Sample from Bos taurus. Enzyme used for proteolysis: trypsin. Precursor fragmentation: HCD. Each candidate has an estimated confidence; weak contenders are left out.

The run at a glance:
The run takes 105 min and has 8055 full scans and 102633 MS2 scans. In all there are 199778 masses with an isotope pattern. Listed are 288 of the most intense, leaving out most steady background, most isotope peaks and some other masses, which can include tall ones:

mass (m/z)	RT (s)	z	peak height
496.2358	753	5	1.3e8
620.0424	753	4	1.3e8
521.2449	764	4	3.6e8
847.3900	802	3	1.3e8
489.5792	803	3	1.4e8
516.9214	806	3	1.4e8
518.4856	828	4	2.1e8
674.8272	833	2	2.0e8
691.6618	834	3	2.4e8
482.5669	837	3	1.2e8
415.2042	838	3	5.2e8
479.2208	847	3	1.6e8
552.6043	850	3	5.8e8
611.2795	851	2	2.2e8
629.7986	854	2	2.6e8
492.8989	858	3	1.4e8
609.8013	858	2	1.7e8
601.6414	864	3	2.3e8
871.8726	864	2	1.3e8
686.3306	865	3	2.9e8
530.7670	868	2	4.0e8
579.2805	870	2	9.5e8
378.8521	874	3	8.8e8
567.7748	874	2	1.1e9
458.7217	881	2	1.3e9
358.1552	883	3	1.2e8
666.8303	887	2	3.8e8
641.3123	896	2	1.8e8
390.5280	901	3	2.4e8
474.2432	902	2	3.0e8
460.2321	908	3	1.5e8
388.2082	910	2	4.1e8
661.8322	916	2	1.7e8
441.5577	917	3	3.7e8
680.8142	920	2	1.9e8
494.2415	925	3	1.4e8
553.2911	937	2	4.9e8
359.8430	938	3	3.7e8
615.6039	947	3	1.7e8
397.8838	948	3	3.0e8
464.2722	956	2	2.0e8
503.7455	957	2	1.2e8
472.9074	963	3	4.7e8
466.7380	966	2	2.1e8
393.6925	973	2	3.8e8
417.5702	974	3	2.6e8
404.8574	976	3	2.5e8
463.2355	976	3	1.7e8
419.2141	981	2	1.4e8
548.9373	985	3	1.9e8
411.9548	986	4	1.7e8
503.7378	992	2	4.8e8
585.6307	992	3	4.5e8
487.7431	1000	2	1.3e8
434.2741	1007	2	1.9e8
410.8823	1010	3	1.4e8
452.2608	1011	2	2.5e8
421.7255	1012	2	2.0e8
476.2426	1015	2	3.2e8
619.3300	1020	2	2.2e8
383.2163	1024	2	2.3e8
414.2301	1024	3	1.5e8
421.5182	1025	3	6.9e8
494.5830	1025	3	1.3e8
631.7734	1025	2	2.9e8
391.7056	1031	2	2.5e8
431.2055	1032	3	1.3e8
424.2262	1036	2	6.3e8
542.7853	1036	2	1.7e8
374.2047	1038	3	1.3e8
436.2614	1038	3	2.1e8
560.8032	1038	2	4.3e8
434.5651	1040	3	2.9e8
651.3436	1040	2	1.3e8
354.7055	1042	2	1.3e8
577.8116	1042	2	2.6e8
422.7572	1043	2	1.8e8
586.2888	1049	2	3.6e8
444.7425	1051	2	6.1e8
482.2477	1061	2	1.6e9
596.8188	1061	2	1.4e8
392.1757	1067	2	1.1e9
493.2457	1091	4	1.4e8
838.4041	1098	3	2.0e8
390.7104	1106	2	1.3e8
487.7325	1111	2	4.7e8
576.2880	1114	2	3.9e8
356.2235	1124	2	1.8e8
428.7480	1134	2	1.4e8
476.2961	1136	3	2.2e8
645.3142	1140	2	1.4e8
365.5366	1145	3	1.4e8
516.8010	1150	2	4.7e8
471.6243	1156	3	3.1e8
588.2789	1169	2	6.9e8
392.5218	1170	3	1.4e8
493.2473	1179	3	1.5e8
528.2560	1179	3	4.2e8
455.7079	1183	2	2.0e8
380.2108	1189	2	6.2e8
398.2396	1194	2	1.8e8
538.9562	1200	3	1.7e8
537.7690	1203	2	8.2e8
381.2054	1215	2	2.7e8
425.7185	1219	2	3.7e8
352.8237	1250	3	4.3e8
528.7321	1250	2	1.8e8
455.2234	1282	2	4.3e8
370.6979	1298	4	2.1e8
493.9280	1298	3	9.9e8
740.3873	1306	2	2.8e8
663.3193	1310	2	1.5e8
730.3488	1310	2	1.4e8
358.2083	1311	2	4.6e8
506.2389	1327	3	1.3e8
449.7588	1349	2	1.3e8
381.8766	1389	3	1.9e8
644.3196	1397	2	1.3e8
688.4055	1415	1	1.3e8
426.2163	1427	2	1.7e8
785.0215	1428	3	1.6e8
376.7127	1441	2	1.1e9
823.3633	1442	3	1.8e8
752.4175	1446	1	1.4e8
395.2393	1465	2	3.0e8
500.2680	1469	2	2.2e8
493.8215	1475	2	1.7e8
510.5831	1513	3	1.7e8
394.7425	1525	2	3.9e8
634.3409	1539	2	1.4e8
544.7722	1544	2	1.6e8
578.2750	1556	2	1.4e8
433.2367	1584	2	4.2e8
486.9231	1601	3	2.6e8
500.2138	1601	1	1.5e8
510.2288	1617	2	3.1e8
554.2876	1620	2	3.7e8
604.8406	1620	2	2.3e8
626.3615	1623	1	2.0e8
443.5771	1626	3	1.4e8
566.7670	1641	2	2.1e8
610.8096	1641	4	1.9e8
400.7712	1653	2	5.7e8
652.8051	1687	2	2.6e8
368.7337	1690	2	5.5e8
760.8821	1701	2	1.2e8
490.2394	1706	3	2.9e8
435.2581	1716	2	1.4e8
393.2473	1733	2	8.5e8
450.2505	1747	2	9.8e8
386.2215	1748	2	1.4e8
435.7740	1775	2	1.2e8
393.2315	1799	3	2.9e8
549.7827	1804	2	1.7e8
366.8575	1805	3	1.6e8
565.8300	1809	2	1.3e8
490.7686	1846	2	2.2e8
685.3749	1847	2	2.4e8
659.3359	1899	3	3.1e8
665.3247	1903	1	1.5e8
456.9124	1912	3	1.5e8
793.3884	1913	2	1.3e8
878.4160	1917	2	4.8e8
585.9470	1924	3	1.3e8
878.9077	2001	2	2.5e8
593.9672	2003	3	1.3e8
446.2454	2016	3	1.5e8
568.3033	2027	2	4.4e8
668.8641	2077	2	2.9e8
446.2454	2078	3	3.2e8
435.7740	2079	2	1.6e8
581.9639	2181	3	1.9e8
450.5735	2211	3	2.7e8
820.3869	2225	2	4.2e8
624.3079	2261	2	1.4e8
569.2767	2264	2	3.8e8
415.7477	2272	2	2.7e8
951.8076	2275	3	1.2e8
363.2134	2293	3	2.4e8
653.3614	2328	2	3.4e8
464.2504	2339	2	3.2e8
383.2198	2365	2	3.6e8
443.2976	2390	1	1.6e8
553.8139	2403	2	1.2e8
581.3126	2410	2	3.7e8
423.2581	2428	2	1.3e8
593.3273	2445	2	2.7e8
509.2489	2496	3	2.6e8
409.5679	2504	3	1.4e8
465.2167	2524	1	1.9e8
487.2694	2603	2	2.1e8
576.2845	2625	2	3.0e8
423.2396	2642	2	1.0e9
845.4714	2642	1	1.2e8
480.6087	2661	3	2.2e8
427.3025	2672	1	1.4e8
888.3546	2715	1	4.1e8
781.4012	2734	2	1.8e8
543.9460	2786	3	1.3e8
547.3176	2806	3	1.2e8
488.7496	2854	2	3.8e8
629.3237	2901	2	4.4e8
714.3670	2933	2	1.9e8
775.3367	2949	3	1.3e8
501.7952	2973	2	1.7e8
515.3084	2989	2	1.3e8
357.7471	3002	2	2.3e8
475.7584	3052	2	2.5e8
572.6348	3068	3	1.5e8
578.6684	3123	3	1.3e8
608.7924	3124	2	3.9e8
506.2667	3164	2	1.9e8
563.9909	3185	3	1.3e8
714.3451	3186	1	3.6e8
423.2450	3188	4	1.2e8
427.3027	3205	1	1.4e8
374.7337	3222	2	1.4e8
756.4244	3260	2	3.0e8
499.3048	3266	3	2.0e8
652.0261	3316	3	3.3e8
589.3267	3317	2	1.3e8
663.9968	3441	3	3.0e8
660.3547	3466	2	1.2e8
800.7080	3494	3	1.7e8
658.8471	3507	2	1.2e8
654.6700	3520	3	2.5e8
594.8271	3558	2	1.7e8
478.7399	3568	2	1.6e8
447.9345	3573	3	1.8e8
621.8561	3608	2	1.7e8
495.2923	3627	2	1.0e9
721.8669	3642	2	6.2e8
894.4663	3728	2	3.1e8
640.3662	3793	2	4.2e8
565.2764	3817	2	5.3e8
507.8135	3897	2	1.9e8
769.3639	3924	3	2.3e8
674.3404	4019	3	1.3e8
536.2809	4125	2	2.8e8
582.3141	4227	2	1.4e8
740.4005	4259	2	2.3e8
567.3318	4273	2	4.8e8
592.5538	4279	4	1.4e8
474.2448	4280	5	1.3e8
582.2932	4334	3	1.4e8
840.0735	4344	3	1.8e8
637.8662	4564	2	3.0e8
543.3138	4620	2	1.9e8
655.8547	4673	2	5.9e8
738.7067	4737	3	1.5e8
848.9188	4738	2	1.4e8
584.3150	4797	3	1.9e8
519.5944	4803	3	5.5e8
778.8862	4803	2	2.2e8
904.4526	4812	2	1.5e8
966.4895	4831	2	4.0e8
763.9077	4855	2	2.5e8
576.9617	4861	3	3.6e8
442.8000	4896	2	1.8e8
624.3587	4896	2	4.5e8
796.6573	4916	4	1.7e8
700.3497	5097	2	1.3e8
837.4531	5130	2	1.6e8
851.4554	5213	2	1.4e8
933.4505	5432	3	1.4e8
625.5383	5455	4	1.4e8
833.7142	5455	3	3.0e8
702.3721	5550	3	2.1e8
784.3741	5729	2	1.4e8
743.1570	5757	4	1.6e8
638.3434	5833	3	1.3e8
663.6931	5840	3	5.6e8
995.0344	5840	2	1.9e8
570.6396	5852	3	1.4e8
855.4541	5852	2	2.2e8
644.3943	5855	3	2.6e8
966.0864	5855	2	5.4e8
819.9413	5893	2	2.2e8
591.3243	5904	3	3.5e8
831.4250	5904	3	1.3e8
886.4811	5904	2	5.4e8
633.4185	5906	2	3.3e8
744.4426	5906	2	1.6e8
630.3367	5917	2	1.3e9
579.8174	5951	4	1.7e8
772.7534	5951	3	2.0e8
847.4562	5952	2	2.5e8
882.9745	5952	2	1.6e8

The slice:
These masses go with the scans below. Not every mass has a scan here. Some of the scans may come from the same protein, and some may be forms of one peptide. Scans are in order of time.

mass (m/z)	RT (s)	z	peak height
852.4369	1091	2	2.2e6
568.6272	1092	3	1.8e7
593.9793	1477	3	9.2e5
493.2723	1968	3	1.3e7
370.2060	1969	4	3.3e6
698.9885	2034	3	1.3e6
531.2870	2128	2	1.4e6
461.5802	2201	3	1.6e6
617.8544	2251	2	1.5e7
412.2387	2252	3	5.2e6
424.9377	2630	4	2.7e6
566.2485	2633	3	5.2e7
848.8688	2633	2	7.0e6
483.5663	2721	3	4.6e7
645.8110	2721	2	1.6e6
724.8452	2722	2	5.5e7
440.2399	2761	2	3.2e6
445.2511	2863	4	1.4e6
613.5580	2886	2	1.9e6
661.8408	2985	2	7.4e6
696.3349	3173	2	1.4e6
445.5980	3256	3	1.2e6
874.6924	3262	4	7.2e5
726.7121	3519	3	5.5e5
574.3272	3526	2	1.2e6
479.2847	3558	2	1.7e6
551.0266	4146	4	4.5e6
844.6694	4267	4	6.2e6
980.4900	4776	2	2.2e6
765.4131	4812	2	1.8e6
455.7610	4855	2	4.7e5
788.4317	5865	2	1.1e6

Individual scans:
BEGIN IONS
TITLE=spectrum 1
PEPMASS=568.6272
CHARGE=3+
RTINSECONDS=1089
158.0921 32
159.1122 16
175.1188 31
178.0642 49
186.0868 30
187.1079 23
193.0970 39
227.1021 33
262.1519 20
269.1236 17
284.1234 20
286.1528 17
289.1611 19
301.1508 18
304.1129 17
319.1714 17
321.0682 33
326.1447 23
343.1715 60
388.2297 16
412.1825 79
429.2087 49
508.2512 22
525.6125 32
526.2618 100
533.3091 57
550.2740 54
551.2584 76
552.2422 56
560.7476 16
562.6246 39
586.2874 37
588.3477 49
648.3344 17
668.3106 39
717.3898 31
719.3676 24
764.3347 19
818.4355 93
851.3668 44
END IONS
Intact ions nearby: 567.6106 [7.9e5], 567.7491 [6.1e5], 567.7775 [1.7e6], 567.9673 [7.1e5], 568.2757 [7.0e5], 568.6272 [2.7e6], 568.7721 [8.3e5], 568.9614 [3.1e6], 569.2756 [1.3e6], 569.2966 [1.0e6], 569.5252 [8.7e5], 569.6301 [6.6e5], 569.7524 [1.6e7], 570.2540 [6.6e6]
What each peak is: y1 175.1188; y3 319.1714; y5 533.3091; y6 648.3344; y7 719.3676; y14^3 525.6125; b2 286.1528; b10^2 586.2874; y1-NH3 158.0921; b2-NH3 269.1236; precursor-H2O^3 562.6246
Candidate sequences:
1. EREALRTEADTISGR (good, 90%)
Protein: Olfactomedin-like protein 3 (OLFML3, Q0VCP3)

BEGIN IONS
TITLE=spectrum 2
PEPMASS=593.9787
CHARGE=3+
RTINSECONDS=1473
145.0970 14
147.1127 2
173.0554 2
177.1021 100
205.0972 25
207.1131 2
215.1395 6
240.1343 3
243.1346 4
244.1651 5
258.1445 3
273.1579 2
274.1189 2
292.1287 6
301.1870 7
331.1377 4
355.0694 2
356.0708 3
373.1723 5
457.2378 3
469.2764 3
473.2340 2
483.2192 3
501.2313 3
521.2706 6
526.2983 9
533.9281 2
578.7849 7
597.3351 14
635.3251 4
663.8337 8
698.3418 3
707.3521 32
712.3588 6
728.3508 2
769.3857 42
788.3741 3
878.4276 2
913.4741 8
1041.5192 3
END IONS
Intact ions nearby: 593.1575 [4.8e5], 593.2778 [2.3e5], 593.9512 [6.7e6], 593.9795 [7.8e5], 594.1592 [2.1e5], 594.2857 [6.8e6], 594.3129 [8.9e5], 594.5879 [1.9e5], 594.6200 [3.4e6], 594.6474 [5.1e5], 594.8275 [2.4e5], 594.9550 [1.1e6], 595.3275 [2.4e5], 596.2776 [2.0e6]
What each peak is: y1 147.1127; b2 243.1346; a2 215.1395
Candidate sequences:
1. IEDASGASRPGPPPLSTK (tentative, 45%)
2. anything else (tentative, 55%)
Protein: Transcription factor 25 (TCF25, F1MYH7), if the peptide is right

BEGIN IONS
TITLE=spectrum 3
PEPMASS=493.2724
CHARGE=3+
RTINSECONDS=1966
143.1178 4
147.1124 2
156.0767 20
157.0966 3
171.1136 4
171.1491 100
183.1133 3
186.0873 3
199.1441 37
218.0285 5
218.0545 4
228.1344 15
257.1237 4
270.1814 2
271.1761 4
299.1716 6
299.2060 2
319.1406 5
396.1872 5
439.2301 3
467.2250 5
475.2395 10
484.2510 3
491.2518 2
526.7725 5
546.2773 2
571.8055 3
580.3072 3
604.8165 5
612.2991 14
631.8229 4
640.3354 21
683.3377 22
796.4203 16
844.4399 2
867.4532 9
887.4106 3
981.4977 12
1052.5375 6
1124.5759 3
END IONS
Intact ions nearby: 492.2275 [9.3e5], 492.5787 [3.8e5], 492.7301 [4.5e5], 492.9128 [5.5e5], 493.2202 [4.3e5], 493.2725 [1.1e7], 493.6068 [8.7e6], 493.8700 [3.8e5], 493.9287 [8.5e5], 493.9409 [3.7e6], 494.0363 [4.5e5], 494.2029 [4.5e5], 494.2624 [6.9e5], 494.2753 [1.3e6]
What each peak is: y1 156.0767; y2 319.1406; y3 475.2395; y4 612.2991; y5 683.3377; y6 796.4203; y7 867.4532; y8 981.4977; y8^2 491.2518; y9 1052.5375; y9^2 526.7725; y11^2 604.8165; y12^2 640.3354; b2 199.1441; b3 270.1814; y12-NH3^2 631.8229; a2 171.1491; VA-CO internal 143.1178; GV internal 157.0966; VA internal 171.1136; AN internal 186.0873; VAG internal 228.1344; ANA internal 257.1237; NAL internal 299.1716
Candidate sequences:
1. VVAGVANALAHRYH (firm, 99%)
Protein: Hemoglobin subunit beta (HBB, P02070) (or a close relative)

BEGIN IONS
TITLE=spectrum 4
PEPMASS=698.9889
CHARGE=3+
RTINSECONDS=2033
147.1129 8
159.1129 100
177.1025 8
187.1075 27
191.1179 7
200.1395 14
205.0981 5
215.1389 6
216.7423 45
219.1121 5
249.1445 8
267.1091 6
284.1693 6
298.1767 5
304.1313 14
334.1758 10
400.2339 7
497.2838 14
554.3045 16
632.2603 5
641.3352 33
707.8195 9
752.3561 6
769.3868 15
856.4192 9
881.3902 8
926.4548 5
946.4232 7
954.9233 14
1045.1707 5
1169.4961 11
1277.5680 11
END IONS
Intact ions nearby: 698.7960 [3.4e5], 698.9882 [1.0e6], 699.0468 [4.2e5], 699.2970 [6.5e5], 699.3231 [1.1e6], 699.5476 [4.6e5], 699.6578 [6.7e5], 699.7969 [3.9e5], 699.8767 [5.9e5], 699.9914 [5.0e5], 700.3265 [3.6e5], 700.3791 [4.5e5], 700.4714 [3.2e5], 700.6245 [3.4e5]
What each peak is: y1 147.1129; y2 284.1693; y5 641.3352; y6 769.3868; y10 1277.5680; y11^2 707.8195; y14^2 881.3902; y15^2 954.9233; b2 187.1075; b3 334.1758; y6-NH3 752.3561; y15-NH3^2 946.4232; a2 159.1129; FA-CO internal 191.1179; FA internal 219.1121; EH internal 267.1091
Candidate sequences:
1. SVFAFEHSEEYQQTQHK (firm, 99%)
Protein: Transcription factor 25 (TCF25, F1MYH7)

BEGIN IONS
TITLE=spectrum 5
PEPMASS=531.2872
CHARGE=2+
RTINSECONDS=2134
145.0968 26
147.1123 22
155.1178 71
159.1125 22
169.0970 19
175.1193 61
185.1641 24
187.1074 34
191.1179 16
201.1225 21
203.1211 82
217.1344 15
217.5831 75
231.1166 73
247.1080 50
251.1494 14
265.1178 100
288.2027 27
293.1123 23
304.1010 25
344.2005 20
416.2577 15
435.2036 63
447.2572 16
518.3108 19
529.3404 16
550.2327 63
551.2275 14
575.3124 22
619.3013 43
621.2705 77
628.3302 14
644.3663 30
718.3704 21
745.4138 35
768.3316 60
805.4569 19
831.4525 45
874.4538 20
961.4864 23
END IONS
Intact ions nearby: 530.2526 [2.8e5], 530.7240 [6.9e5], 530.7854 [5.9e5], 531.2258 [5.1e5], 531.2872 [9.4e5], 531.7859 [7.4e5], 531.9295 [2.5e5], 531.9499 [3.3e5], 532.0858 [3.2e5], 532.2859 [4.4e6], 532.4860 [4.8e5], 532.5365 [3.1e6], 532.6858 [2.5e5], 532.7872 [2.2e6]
What each peak is: y1 147.1123; y5 447.2572; y7 619.3013; y8 718.3704; y9 831.4525; b2 231.1166; b3 344.2005; y2-NH3 187.1074; a2 203.1211
Candidate sequences:
1. VMLVGDSGVGK (firm, 99%)
Protein: Ras-related protein Rab-26 (RAB26, Q29RR0)

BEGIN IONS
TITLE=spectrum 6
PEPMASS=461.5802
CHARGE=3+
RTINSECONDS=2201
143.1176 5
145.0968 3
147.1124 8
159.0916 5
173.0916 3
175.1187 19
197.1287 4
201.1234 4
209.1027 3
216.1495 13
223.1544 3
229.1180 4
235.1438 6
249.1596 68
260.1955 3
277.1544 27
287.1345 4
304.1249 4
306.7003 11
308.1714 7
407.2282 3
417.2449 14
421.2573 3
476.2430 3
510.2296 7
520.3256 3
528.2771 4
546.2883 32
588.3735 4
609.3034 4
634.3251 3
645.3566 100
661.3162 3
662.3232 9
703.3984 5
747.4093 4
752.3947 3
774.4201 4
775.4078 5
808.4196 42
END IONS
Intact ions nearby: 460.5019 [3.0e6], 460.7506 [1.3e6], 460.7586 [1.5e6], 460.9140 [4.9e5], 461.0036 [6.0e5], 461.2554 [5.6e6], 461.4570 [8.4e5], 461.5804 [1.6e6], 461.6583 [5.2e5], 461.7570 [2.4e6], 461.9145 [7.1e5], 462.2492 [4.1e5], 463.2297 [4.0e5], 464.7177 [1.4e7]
What each peak is: y1 147.1124; y2 260.1955; y6 588.3735; y7 703.3984; b5 510.2296; b6 609.3034; b7-H2O 662.3232; a2 223.1544
Candidate sequences:
1. HISDGVADGGLTLK (good, 90%)
Protein: Mitochondrial Rho GTPase 1 (RHOT1, Q2HJF8)

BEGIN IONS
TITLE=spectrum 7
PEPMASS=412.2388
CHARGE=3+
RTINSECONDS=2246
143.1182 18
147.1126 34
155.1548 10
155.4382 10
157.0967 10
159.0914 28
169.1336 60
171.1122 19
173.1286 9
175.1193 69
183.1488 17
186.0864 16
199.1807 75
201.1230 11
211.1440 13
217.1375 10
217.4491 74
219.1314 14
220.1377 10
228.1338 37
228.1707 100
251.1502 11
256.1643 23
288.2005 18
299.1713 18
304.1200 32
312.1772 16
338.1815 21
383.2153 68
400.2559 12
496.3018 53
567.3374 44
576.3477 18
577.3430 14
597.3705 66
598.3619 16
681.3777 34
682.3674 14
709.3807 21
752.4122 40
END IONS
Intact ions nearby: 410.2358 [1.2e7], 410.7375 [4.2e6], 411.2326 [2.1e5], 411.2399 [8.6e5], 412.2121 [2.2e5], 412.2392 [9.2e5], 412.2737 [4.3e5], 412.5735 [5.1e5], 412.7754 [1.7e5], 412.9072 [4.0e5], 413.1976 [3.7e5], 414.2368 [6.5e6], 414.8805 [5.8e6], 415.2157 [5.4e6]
What each peak is: y1 175.1193; y2 312.1772; y3 383.2153; y4 496.3018; y5 567.3374; y6 681.3777; y7 752.4122; b1 157.0967; b2 256.1643; a2 228.1707; VAG internal 228.1338; NAL internal 299.1713
Candidate sequences:
1. (+57.02)-VVAGVANALAHR (good, 85%)
2. anything else (speculative, 15%)
Protein: Hemoglobin subunit beta (HBB, P02070) (or a close relative)

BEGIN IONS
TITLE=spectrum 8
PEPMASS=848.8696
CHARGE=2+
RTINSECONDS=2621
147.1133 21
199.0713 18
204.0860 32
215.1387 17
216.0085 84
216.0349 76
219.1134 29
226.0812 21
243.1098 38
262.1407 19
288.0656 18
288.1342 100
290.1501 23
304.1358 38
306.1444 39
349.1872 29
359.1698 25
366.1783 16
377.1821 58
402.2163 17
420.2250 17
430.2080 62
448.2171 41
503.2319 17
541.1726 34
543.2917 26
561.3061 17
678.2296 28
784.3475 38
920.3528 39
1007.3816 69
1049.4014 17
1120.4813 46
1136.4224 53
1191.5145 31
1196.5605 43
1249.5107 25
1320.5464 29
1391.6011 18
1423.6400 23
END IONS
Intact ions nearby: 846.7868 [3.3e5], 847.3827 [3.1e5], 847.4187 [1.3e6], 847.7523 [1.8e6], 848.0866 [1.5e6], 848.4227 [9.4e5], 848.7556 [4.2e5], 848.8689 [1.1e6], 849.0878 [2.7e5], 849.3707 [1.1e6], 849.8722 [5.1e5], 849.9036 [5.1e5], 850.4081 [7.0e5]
What each peak is: y1 147.1133; y2 262.1407; y5 920.3528; y6 1049.4014; y7 1136.4224; y8 1249.5107; y9 1320.5464; y10 1391.6011; b3 306.1444; b4 377.1821; b5 448.2171; b6 561.3061; b3-H2O 288.1342; b4-H2O 359.1698; b5-H2O 430.2080; b6-H2O 543.2917; a4 349.1872; a5 420.2250; FA internal 219.1134; FAA internal 290.1501
Candidate sequences:
1. GTFAALSELHC(+305.07)DK (good, 85%)
2. anything else (speculative, 15%)
Protein: Hemoglobin subunit beta (HBB, P02070) (or a close relative)

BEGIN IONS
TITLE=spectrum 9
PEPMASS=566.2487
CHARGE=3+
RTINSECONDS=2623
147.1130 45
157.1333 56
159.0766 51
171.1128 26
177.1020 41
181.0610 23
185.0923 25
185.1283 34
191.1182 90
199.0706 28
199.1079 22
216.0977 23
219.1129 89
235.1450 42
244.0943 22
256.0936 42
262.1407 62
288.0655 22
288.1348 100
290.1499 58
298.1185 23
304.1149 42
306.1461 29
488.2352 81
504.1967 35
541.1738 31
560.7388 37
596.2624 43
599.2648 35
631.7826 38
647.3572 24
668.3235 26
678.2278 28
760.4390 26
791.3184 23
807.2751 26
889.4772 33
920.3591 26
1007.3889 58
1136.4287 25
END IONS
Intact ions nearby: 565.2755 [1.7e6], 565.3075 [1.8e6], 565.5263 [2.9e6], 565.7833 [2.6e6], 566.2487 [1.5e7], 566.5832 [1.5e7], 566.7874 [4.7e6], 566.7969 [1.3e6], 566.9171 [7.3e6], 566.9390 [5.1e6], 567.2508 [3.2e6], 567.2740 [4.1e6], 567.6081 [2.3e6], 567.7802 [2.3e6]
Same neutral mass as scan 8, in a different charge state and at about the same time. The peaks in common include scan 8's b3, y1, y2, y5 and y7.
What each peak is: y1 147.1130; y2 262.1407; y4 807.2751; y5 920.3591; y7 1136.4287; b2 159.0766; b3 306.1461; b3-H2O 288.1348; FAA internal 290.1499
Candidate sequences:
1. GTFAALSELHC(+305.07)DK (good, 85%)
2. anything else (speculative, 15%)
Protein: Hemoglobin subunit beta (HBB, P02070) (or a close relative)

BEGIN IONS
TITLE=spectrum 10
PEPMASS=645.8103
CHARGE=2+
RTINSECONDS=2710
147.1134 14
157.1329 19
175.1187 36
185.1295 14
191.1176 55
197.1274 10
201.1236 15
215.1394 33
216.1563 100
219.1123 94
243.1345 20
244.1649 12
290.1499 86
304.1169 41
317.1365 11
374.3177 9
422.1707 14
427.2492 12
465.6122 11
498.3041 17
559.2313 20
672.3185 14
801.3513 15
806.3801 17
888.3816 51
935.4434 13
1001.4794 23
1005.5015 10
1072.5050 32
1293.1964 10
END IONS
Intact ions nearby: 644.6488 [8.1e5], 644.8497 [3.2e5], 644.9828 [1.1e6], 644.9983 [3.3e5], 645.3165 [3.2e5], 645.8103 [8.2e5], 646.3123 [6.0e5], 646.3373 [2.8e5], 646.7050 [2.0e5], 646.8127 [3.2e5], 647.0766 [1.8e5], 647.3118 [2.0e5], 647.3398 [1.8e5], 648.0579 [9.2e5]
What each peak is: y1 147.1134; y3 422.1707; y4 559.2313; y5 672.3185; y6 801.3513; y7 888.3816; y8 1001.4794; y9 1072.5050; b2 219.1123; b3 290.1499; a2 191.1176; AL-CO internal 157.1329; AL internal 185.1295; LS internal 201.1236; EL-CO internal 215.1394; EL internal 243.1345
Candidate sequences:
1. FAALSELHC(+57.02)DK (firm, 99%)
Protein: Hemoglobin subunit beta (HBB, P02070) (or a close relative)

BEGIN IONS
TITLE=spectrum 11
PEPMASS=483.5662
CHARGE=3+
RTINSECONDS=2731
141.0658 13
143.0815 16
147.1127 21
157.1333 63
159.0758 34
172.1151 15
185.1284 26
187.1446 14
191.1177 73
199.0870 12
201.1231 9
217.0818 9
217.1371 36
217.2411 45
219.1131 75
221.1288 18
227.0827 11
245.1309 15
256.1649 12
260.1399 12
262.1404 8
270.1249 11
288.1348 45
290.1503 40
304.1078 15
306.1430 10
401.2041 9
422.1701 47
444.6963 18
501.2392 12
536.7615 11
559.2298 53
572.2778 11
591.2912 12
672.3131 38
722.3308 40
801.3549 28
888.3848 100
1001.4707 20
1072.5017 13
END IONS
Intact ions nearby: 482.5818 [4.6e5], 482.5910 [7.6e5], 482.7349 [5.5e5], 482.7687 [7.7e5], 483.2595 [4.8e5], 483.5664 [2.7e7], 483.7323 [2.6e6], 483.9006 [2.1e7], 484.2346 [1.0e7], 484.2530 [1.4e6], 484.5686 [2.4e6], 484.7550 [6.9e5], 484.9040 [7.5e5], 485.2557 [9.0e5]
Relative to scan 10, this peptide measures about 158.07 Da heavier. The two peak together, so the shorter may have broken off the longer in the ion source. Recurring here: that scan's y1, y3, y4, y5, y6, y7, y8 and y9.
What each peak is: y1 147.1127; y2 262.1404; y3 422.1701; y4 559.2298; y5 672.3131; y6 801.3549; y7 888.3848; y7^2 444.6963; y8 1001.4707; y8^2 501.2392; y9 1072.5017; y9^2 536.7615; y10^2 572.2778; b2 159.0758; b3 306.1430; b2-H2O 141.0658; b3-H2O 288.1348; AA internal 143.0815; AL-CO internal 157.1333; AL internal 185.1284; FA-CO internal 191.1177; LS internal 201.1231; SE internal 217.0818; FA internal 219.1131; AAL internal 256.1649; FAA internal 290.1503; ALSE internal 401.2041
Candidate sequences:
1. GTFAALSELHC(+57.02)DK (firm, 99%)
Protein: Hemoglobin subunit beta (HBB, P02070) (or a close relative)

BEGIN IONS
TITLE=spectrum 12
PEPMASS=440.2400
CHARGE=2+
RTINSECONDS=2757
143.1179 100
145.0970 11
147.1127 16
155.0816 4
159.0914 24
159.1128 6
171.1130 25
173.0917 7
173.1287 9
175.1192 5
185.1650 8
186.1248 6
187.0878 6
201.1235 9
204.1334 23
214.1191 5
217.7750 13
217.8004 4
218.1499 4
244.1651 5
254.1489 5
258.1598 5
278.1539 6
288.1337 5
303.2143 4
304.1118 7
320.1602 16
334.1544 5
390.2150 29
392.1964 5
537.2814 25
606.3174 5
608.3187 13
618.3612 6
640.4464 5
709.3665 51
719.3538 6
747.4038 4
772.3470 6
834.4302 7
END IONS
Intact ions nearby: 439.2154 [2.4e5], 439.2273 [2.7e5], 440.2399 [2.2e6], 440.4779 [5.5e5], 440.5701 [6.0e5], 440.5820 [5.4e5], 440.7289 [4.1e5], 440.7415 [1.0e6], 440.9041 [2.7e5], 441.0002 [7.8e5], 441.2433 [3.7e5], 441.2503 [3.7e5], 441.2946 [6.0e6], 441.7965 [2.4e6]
What each peak is: y1 147.1127; y2 204.1334; y3 390.2150; y4 537.2814; y5 608.3187; y6 709.3665; b2 171.1130; y2-H2O 186.1248; b3-H2O 254.1489; a2 143.1179; a3 244.1651; TA-CO internal 145.0970; TA-H2O internal 155.0816; TA internal 173.0917; VT-CO internal 173.1287; VT internal 201.1235; TAF internal 320.1602; FW internal 334.1544; imm. W 159.0914
Candidate sequences:
1. AVTAFWGK (firm, 99%)
Protein: Hemoglobin subunit beta (HBB, P02070) (or a close relative)

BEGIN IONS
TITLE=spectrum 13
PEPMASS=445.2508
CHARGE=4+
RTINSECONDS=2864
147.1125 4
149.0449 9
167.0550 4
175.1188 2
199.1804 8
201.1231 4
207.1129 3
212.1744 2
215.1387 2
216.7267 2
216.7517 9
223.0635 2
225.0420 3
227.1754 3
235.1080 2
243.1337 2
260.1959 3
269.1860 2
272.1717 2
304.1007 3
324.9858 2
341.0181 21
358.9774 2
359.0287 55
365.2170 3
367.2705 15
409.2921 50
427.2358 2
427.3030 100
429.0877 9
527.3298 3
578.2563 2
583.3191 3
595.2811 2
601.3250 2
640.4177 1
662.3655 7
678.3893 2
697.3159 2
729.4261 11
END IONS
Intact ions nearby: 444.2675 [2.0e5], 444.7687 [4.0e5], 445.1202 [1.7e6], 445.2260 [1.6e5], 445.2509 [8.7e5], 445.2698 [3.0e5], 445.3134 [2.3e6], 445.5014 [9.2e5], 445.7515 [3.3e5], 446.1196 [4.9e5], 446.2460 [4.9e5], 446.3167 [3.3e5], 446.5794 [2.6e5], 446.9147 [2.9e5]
What each peak is: y1 147.1125; y6 729.4261; y6^2 365.2170; b5 595.2811; b5-NH3 578.2563
Candidate sequences:
1. LQTHDIIEVPTRLDK (tentative, 60%)
2. anything else (tentative, 40%)
Protein: WASH complex subunit 5 (WASHC5, A0A3Q1MD22), if the peptide is right

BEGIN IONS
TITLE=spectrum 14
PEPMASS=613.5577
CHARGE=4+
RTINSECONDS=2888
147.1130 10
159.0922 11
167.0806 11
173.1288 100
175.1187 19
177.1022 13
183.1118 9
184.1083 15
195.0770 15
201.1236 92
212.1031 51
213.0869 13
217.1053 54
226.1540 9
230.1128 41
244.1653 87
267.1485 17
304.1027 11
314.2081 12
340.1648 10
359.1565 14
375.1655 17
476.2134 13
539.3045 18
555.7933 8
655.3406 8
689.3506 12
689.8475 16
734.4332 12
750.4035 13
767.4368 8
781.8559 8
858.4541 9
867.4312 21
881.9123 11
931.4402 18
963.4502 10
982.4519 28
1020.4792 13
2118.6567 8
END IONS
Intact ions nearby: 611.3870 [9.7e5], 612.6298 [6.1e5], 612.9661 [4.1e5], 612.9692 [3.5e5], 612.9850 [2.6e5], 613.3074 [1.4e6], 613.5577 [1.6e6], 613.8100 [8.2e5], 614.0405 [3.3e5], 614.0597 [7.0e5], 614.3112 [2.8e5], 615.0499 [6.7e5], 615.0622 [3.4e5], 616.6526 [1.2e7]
What each peak is: y1 175.1187; y5 539.3045; y8 750.4035; y15^2 781.8559; y17^2 881.9123; y18^2 963.4502; y19^2 1020.4792; b2 201.1236; b3 314.2081; b2-H2O 183.1118; a2 173.1288; GGP internal 212.1031; PNY internal 375.1655; PNYT internal 476.2134
Candidate sequences:
1. SLLPNYTVEGERPEDGGPGGLHR picked at isotope +1 (good, 90%)
Protein: Transcription factor 25 (TCF25, F1MYH7)

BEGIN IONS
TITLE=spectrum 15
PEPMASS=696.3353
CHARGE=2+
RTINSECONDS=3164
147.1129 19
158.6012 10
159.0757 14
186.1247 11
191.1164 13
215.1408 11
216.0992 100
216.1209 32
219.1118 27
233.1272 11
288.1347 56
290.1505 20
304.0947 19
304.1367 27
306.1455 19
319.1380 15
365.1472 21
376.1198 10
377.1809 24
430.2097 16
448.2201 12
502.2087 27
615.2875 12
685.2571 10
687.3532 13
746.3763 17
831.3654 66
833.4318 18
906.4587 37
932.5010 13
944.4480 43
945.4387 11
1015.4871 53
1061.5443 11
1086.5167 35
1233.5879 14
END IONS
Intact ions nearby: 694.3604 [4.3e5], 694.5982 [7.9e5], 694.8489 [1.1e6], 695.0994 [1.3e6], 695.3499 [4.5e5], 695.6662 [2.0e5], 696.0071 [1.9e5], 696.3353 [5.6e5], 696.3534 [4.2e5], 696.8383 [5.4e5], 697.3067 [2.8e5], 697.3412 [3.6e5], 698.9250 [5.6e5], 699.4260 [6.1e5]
Relative to scan 11, the neutral mass is about 57.02 Da lighter. Shared peaks include that scan's b2, b3 and y1. Shifted by that mass: that scan's y3 to 365.1472, y4 to 502.2087, y5 to 615.2875, y7 to 831.3654, y8 to 944.4480.
What each peak is: y1 147.1129; y3 365.1472; y4 502.2087; y5 615.2875; y7 831.3654; y8 944.4480; y9 1015.4871; y10 1086.5167; y11 1233.5879; b2 159.0757; b3 306.1455; b4 377.1809; b5 448.2201; b3-H2O 288.1347; b5-H2O 430.2097; FA-CO internal 191.1164; FA internal 219.1118; FAA internal 290.1505
Candidate sequences:
1. GTFAALSELHCDK (firm, 99%)
Protein: Hemoglobin subunit beta (HBB, P02070) (or a close relative)

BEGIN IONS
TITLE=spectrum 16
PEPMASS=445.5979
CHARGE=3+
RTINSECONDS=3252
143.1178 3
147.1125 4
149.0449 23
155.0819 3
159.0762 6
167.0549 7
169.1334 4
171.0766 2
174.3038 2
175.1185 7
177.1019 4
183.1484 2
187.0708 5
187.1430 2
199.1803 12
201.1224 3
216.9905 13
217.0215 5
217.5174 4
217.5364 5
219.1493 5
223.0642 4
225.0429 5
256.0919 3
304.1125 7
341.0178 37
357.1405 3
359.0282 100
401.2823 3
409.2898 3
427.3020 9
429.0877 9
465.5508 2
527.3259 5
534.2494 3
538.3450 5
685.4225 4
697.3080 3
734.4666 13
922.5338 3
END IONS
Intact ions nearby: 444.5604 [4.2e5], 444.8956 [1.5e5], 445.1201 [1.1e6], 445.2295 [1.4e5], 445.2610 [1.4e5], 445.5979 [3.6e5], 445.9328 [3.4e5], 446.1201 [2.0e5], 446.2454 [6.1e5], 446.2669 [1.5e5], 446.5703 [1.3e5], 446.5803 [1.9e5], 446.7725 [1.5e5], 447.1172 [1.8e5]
What each peak is: y1 175.1185; y3 401.2823; y4 538.3450; y6 734.4666; y8 922.5338; a2 199.1803
Candidate sequences:
1. LLDASTPVHILR (good, 90%)
Protein: DDB1- and CUL4-associated factor 16 (DCAF16, Q2HJA2)

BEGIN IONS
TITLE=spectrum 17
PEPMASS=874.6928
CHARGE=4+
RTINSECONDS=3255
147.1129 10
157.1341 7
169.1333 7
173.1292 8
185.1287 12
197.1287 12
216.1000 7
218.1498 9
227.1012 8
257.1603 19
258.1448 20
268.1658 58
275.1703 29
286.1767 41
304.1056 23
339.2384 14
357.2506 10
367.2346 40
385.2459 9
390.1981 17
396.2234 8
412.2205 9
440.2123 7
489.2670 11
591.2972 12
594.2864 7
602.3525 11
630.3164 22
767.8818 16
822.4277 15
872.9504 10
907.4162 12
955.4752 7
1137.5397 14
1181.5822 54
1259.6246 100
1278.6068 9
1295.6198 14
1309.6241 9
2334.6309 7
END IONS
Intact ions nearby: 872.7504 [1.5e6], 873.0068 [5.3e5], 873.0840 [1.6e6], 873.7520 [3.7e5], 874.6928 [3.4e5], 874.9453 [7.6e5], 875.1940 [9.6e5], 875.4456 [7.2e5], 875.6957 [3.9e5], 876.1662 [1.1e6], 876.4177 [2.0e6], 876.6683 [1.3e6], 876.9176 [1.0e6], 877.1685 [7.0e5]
What each peak is: y1 147.1129; y2 275.1703; y3 390.1981; y4 489.2670; y5 602.3525; y8 955.4752; y10 1181.5822; y10^2 591.2972; y11 1295.6198; b2 197.1287; b3 268.1658; b4 396.2234; b16^2 767.8818; b18^2 872.9504; y2-H2O 257.1603; y2-NH3 258.1448; y7-NH3^2 412.2205; y11-NH3 1278.6068; a2 169.1333; SQ internal 216.1000; PE internal 227.1012
Candidate sequences:
1. VPAQEGQDASGARPAVPLLGSQANPEDTHLVDQK (good, 90%)
Protein: Cyclin-dependent kinase inhibitor 1B (CDKN1B, A6QLS3)

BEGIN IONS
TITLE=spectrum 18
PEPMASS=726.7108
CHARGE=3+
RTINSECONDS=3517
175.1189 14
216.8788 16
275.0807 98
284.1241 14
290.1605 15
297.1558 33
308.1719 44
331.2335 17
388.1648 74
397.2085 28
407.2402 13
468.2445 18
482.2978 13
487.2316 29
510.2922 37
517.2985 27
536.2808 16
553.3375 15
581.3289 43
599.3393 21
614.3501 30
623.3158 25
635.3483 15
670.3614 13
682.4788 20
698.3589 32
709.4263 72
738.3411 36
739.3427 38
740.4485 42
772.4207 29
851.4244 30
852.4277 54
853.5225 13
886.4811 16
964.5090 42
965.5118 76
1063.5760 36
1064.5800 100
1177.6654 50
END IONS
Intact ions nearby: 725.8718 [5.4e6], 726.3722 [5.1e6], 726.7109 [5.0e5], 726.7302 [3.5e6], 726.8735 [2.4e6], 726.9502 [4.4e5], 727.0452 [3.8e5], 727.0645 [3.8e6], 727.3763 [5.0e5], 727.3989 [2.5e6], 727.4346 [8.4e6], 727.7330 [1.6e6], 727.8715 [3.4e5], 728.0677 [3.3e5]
What each peak is: y1 175.1189; b8 852.4277; y13-NH3^2 698.3589
Candidate sequences:
1. RSAYISSSPDEVALVEGIQR picked at isotope +1 (speculative, 35%)
2. EESNVMRNFLQKSQKPSR (speculative, 10%)
3. anything else (tentative, 55%)
The evidence is split between these peptides.
Protein: Phospholipid-transporting ATPase (ATP11A, A0A3Q1M9T8), if the peptide is right

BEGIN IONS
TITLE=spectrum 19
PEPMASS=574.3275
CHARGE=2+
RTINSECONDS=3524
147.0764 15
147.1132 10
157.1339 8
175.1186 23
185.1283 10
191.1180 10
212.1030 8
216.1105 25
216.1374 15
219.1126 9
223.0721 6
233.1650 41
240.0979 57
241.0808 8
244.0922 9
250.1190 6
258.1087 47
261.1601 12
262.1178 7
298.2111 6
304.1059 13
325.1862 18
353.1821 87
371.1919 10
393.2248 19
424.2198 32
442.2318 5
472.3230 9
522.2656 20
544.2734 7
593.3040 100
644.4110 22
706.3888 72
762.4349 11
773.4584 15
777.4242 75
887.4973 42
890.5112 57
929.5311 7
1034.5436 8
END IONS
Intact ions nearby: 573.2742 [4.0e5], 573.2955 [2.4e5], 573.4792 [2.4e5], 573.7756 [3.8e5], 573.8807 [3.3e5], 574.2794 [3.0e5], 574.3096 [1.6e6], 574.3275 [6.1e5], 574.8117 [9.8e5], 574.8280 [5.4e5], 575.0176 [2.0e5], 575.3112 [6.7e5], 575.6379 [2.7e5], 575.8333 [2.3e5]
What each peak is: y1 175.1186; y4 472.3230; y6 644.4110; y7 773.4584; y8 887.4973; y9 1034.5436; b2 261.1601; a2 233.1650
Candidate sequences:
1. LFNEATAIIR (firm, 99%)
Protein: Chromosome 18 C19orf12 homolog (C18H19orf12, A0AAA9T991)

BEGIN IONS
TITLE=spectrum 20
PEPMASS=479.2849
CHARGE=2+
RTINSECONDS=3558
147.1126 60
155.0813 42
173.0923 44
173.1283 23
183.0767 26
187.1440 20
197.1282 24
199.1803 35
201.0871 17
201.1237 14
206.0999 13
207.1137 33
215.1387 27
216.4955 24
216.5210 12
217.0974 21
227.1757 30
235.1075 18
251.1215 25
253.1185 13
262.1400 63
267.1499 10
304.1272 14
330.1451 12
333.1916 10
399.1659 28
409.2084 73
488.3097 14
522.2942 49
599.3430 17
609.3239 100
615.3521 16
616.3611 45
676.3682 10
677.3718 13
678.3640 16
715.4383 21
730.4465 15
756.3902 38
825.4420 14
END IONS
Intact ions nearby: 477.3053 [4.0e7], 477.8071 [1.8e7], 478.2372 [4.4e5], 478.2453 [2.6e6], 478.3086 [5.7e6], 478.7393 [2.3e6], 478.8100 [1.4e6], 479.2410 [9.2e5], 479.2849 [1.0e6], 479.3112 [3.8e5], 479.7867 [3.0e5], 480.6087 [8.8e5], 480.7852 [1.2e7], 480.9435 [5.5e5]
What each peak is: y1 147.1126; y4 488.3097; y5 616.3611; y6 715.4383; y5-NH3 599.3430; a2 215.1387
Candidate sequences:
1. ELVQDLLK (good, 85%)
2. anything else (speculative, 15%)
Protein: Protein transport protein Sec24A (SEC24A, A6QNT8)
Probably co-isolated: EAFSLFDK (2+, m/z 478.74): b2 201.0871; y2 262.1400; y3 409.2084; y4 522.2942; y5 609.3239; y6 756.3902

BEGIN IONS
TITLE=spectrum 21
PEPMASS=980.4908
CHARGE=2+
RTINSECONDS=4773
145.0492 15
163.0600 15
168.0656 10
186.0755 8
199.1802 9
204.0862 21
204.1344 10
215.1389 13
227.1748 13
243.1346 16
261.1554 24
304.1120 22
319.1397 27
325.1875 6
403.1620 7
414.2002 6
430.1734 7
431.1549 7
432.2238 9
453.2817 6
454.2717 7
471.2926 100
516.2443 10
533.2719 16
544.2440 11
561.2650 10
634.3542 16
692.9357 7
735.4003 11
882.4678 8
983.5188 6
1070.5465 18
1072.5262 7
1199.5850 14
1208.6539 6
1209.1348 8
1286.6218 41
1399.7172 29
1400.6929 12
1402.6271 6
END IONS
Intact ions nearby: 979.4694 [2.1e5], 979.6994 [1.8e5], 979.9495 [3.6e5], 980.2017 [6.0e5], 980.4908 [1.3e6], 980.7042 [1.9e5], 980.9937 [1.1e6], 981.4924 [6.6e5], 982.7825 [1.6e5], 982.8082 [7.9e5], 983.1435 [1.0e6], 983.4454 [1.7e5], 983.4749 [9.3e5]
What each peak is: y2 261.1554; y4 471.2926; y5 634.3542; y6 735.4003; y7 882.4678; y8 983.5188; y9 1070.5465; y10 1199.5850; y11 1286.6218; y12 1399.7172; b2 243.1346; b4 414.2002; b5 561.2650; y4-H2O 453.2817; y4-NH3 454.2717; b5-NH3 544.2440; a2 215.1389; a5 533.2719; SES internal 304.1120; NGF internal 319.1397; PLN internal 325.1875; NGFL internal 432.2238
Candidate sequences:
1. IENGFLSESTFTYPLNK (firm, 99%)
Protein: Complement factor H (CFH, Q28085)

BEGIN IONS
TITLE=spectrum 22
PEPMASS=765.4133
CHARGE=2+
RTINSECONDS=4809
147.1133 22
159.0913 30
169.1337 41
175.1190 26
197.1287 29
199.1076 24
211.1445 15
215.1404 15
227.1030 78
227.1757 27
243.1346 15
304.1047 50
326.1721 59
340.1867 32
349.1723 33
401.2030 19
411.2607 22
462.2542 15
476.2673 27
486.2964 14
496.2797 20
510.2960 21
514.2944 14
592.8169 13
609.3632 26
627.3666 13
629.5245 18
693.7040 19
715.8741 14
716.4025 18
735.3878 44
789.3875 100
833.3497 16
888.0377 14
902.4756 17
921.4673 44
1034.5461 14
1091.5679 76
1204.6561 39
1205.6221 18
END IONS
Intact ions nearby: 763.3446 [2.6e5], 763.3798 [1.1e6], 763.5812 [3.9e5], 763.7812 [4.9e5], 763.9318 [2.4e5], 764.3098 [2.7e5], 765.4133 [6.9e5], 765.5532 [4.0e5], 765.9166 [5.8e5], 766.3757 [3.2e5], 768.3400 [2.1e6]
What each peak is: y1 147.1133; y3 349.1723; y4 462.2542; y7 735.3878; y8 921.4673; y9 1034.5461; y10 1091.5679; y11 1204.6561; y13^2 715.8741; b2 197.1287; b3 326.1721; b5 496.2797; b6 609.3632; a2 169.1337; PE-CO internal 199.1076; TI internal 215.1404; PE internal 227.1030; EI internal 243.1346; PEI internal 340.1867; PEIGL internal 510.2960; imm. W 159.0913
Candidate sequences:
1. VPEIGLWTATISDK (firm, 99%)
Protein: Transmembrane protein 87B (TMEM87B, A0A3Q1M2U6)

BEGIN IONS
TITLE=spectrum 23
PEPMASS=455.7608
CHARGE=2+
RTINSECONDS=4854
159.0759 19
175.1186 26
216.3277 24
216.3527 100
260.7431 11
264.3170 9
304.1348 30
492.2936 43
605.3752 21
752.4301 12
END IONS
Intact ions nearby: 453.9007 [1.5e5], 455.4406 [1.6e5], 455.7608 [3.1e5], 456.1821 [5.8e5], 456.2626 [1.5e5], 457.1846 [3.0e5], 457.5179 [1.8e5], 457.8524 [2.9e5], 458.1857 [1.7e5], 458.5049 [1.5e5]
What each peak is: y1 175.1186; y4 492.2936; y5 605.3752; b2 159.0759
Candidate sequences:
1. TGFLGFLR (good, 95%)
Protein: Disco interacting A (DIP2A, A0A3Q1MEE5)

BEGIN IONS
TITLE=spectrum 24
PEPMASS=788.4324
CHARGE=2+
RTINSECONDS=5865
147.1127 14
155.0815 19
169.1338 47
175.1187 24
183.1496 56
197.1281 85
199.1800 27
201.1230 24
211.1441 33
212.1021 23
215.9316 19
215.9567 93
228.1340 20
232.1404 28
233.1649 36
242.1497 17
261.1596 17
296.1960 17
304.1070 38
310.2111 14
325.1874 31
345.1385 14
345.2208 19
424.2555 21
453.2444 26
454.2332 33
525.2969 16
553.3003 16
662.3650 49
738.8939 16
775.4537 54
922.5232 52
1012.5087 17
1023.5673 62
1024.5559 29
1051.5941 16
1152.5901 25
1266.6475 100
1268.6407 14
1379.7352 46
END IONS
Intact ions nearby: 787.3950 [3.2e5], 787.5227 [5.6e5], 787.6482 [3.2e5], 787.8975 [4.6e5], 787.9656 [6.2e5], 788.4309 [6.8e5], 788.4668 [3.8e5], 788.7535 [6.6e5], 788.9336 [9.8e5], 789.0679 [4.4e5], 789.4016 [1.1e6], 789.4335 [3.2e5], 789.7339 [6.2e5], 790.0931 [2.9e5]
What each peak is: y1 175.1187; y2 232.1404; y3 345.2208; y6 662.3650; y7 775.4537; y8 922.5232; y9 1023.5673; y11 1266.6475; y12 1379.7352; y13^2 738.8939; b2 197.1281; b3 310.2111; b4 424.2555; b5 553.3003; y8-NH3^2 453.2444; a2 169.1338; PI-CO internal 183.1496; IS internal 201.1230; PI internal 211.1441; IN internal 228.1340; FI-CO internal 233.1649; FI internal 261.1596; PIN internal 325.1874; NET internal 345.1385
Candidate sequences:
1. VPINETFISMVIGR (firm, 99%)
Protein: WASH complex subunit 5 (WASHC5, A0A3Q1MD22)

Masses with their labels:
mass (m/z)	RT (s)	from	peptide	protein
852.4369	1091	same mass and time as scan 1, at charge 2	EREALRTEADTISGR	OLFML3
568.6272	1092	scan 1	EREALRTEADTISGR	OLFML3
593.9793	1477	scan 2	IEDASGASRPGPPPLSTK (only a guess)	TCF25, if the peptide is right
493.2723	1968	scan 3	VVAGVANALAHRYH	HBB (or a close relative)
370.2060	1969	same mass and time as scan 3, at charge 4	VVAGVANALAHRYH	HBB (or a close relative)
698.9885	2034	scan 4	SVFAFEHSEEYQQTQHK	TCF25
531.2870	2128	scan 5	VMLVGDSGVGK	RAB26
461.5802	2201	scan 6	HISDGVADGGLTLK	RHOT1
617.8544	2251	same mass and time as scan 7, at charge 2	(+57.02)-VVAGVANALAHR	HBB (or a close relative)
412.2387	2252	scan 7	(+57.02)-VVAGVANALAHR	HBB (or a close relative)
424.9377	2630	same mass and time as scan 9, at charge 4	GTFAALSELHC(+305.07)DK	HBB (or a close relative)
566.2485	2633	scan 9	GTFAALSELHC(+305.07)DK	HBB (or a close relative)
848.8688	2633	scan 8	GTFAALSELHC(+305.07)DK	HBB (or a close relative)
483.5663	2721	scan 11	GTFAALSELHC(+57.02)DK	HBB (or a close relative)
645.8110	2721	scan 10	FAALSELHC(+57.02)DK	HBB (or a close relative)
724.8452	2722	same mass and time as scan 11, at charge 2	GTFAALSELHC(+57.02)DK	HBB (or a close relative)
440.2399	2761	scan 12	AVTAFWGK	HBB (or a close relative)
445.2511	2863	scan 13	LQTHDIIEVPTRLDK (uncertain)	WASHC5, if the peptide is right
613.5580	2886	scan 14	SLLPNYTVEGERPEDGGPGGLHR picked at isotope +1	TCF25
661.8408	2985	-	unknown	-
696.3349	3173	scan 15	GTFAALSELHCDK	HBB (or a close relative)
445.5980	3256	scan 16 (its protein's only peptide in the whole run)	LLDASTPVHILR	DCAF16 (rests on one peptide)
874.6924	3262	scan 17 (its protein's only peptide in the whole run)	VPAQEGQDASGARPAVPLLGSQANPEDTHLVDQK	CDKN1B (rests on one peptide)
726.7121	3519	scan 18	RSAYISSSPDEVALVEGIQR picked at isotope +1 (only a guess)	ATP11A, if the peptide is right
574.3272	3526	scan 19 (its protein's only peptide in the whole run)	LFNEATAIIR	C18H19orf12 (rests on one peptide)
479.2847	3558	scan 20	ELVQDLLK	SEC24A
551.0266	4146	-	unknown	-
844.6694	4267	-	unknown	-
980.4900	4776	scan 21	IENGFLSESTFTYPLNK	CFH
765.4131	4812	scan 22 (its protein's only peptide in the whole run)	VPEIGLWTATISDK	TMEM87B (rests on one peptide)
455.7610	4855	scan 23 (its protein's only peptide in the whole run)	TGFLGFLR	DIP2A (rests on one peptide)
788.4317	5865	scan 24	VPINETFISMVIGR	WASHC5

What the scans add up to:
- Scans 3, 7, 8, 9, 10, 11, 12 and 15: 5 peptides of Hemoglobin subunit beta (HBB, P02070). These scans cover residues 9-16, 82-94 and 132-145 of its 145 residues.
- Scans 4 and 14: 2 peptides of Transcription factor 25 (TCF25, F1MYH7). These scans cover residues 246-262 and 616-638 of its 676 residues. Scan 2 may belong here too.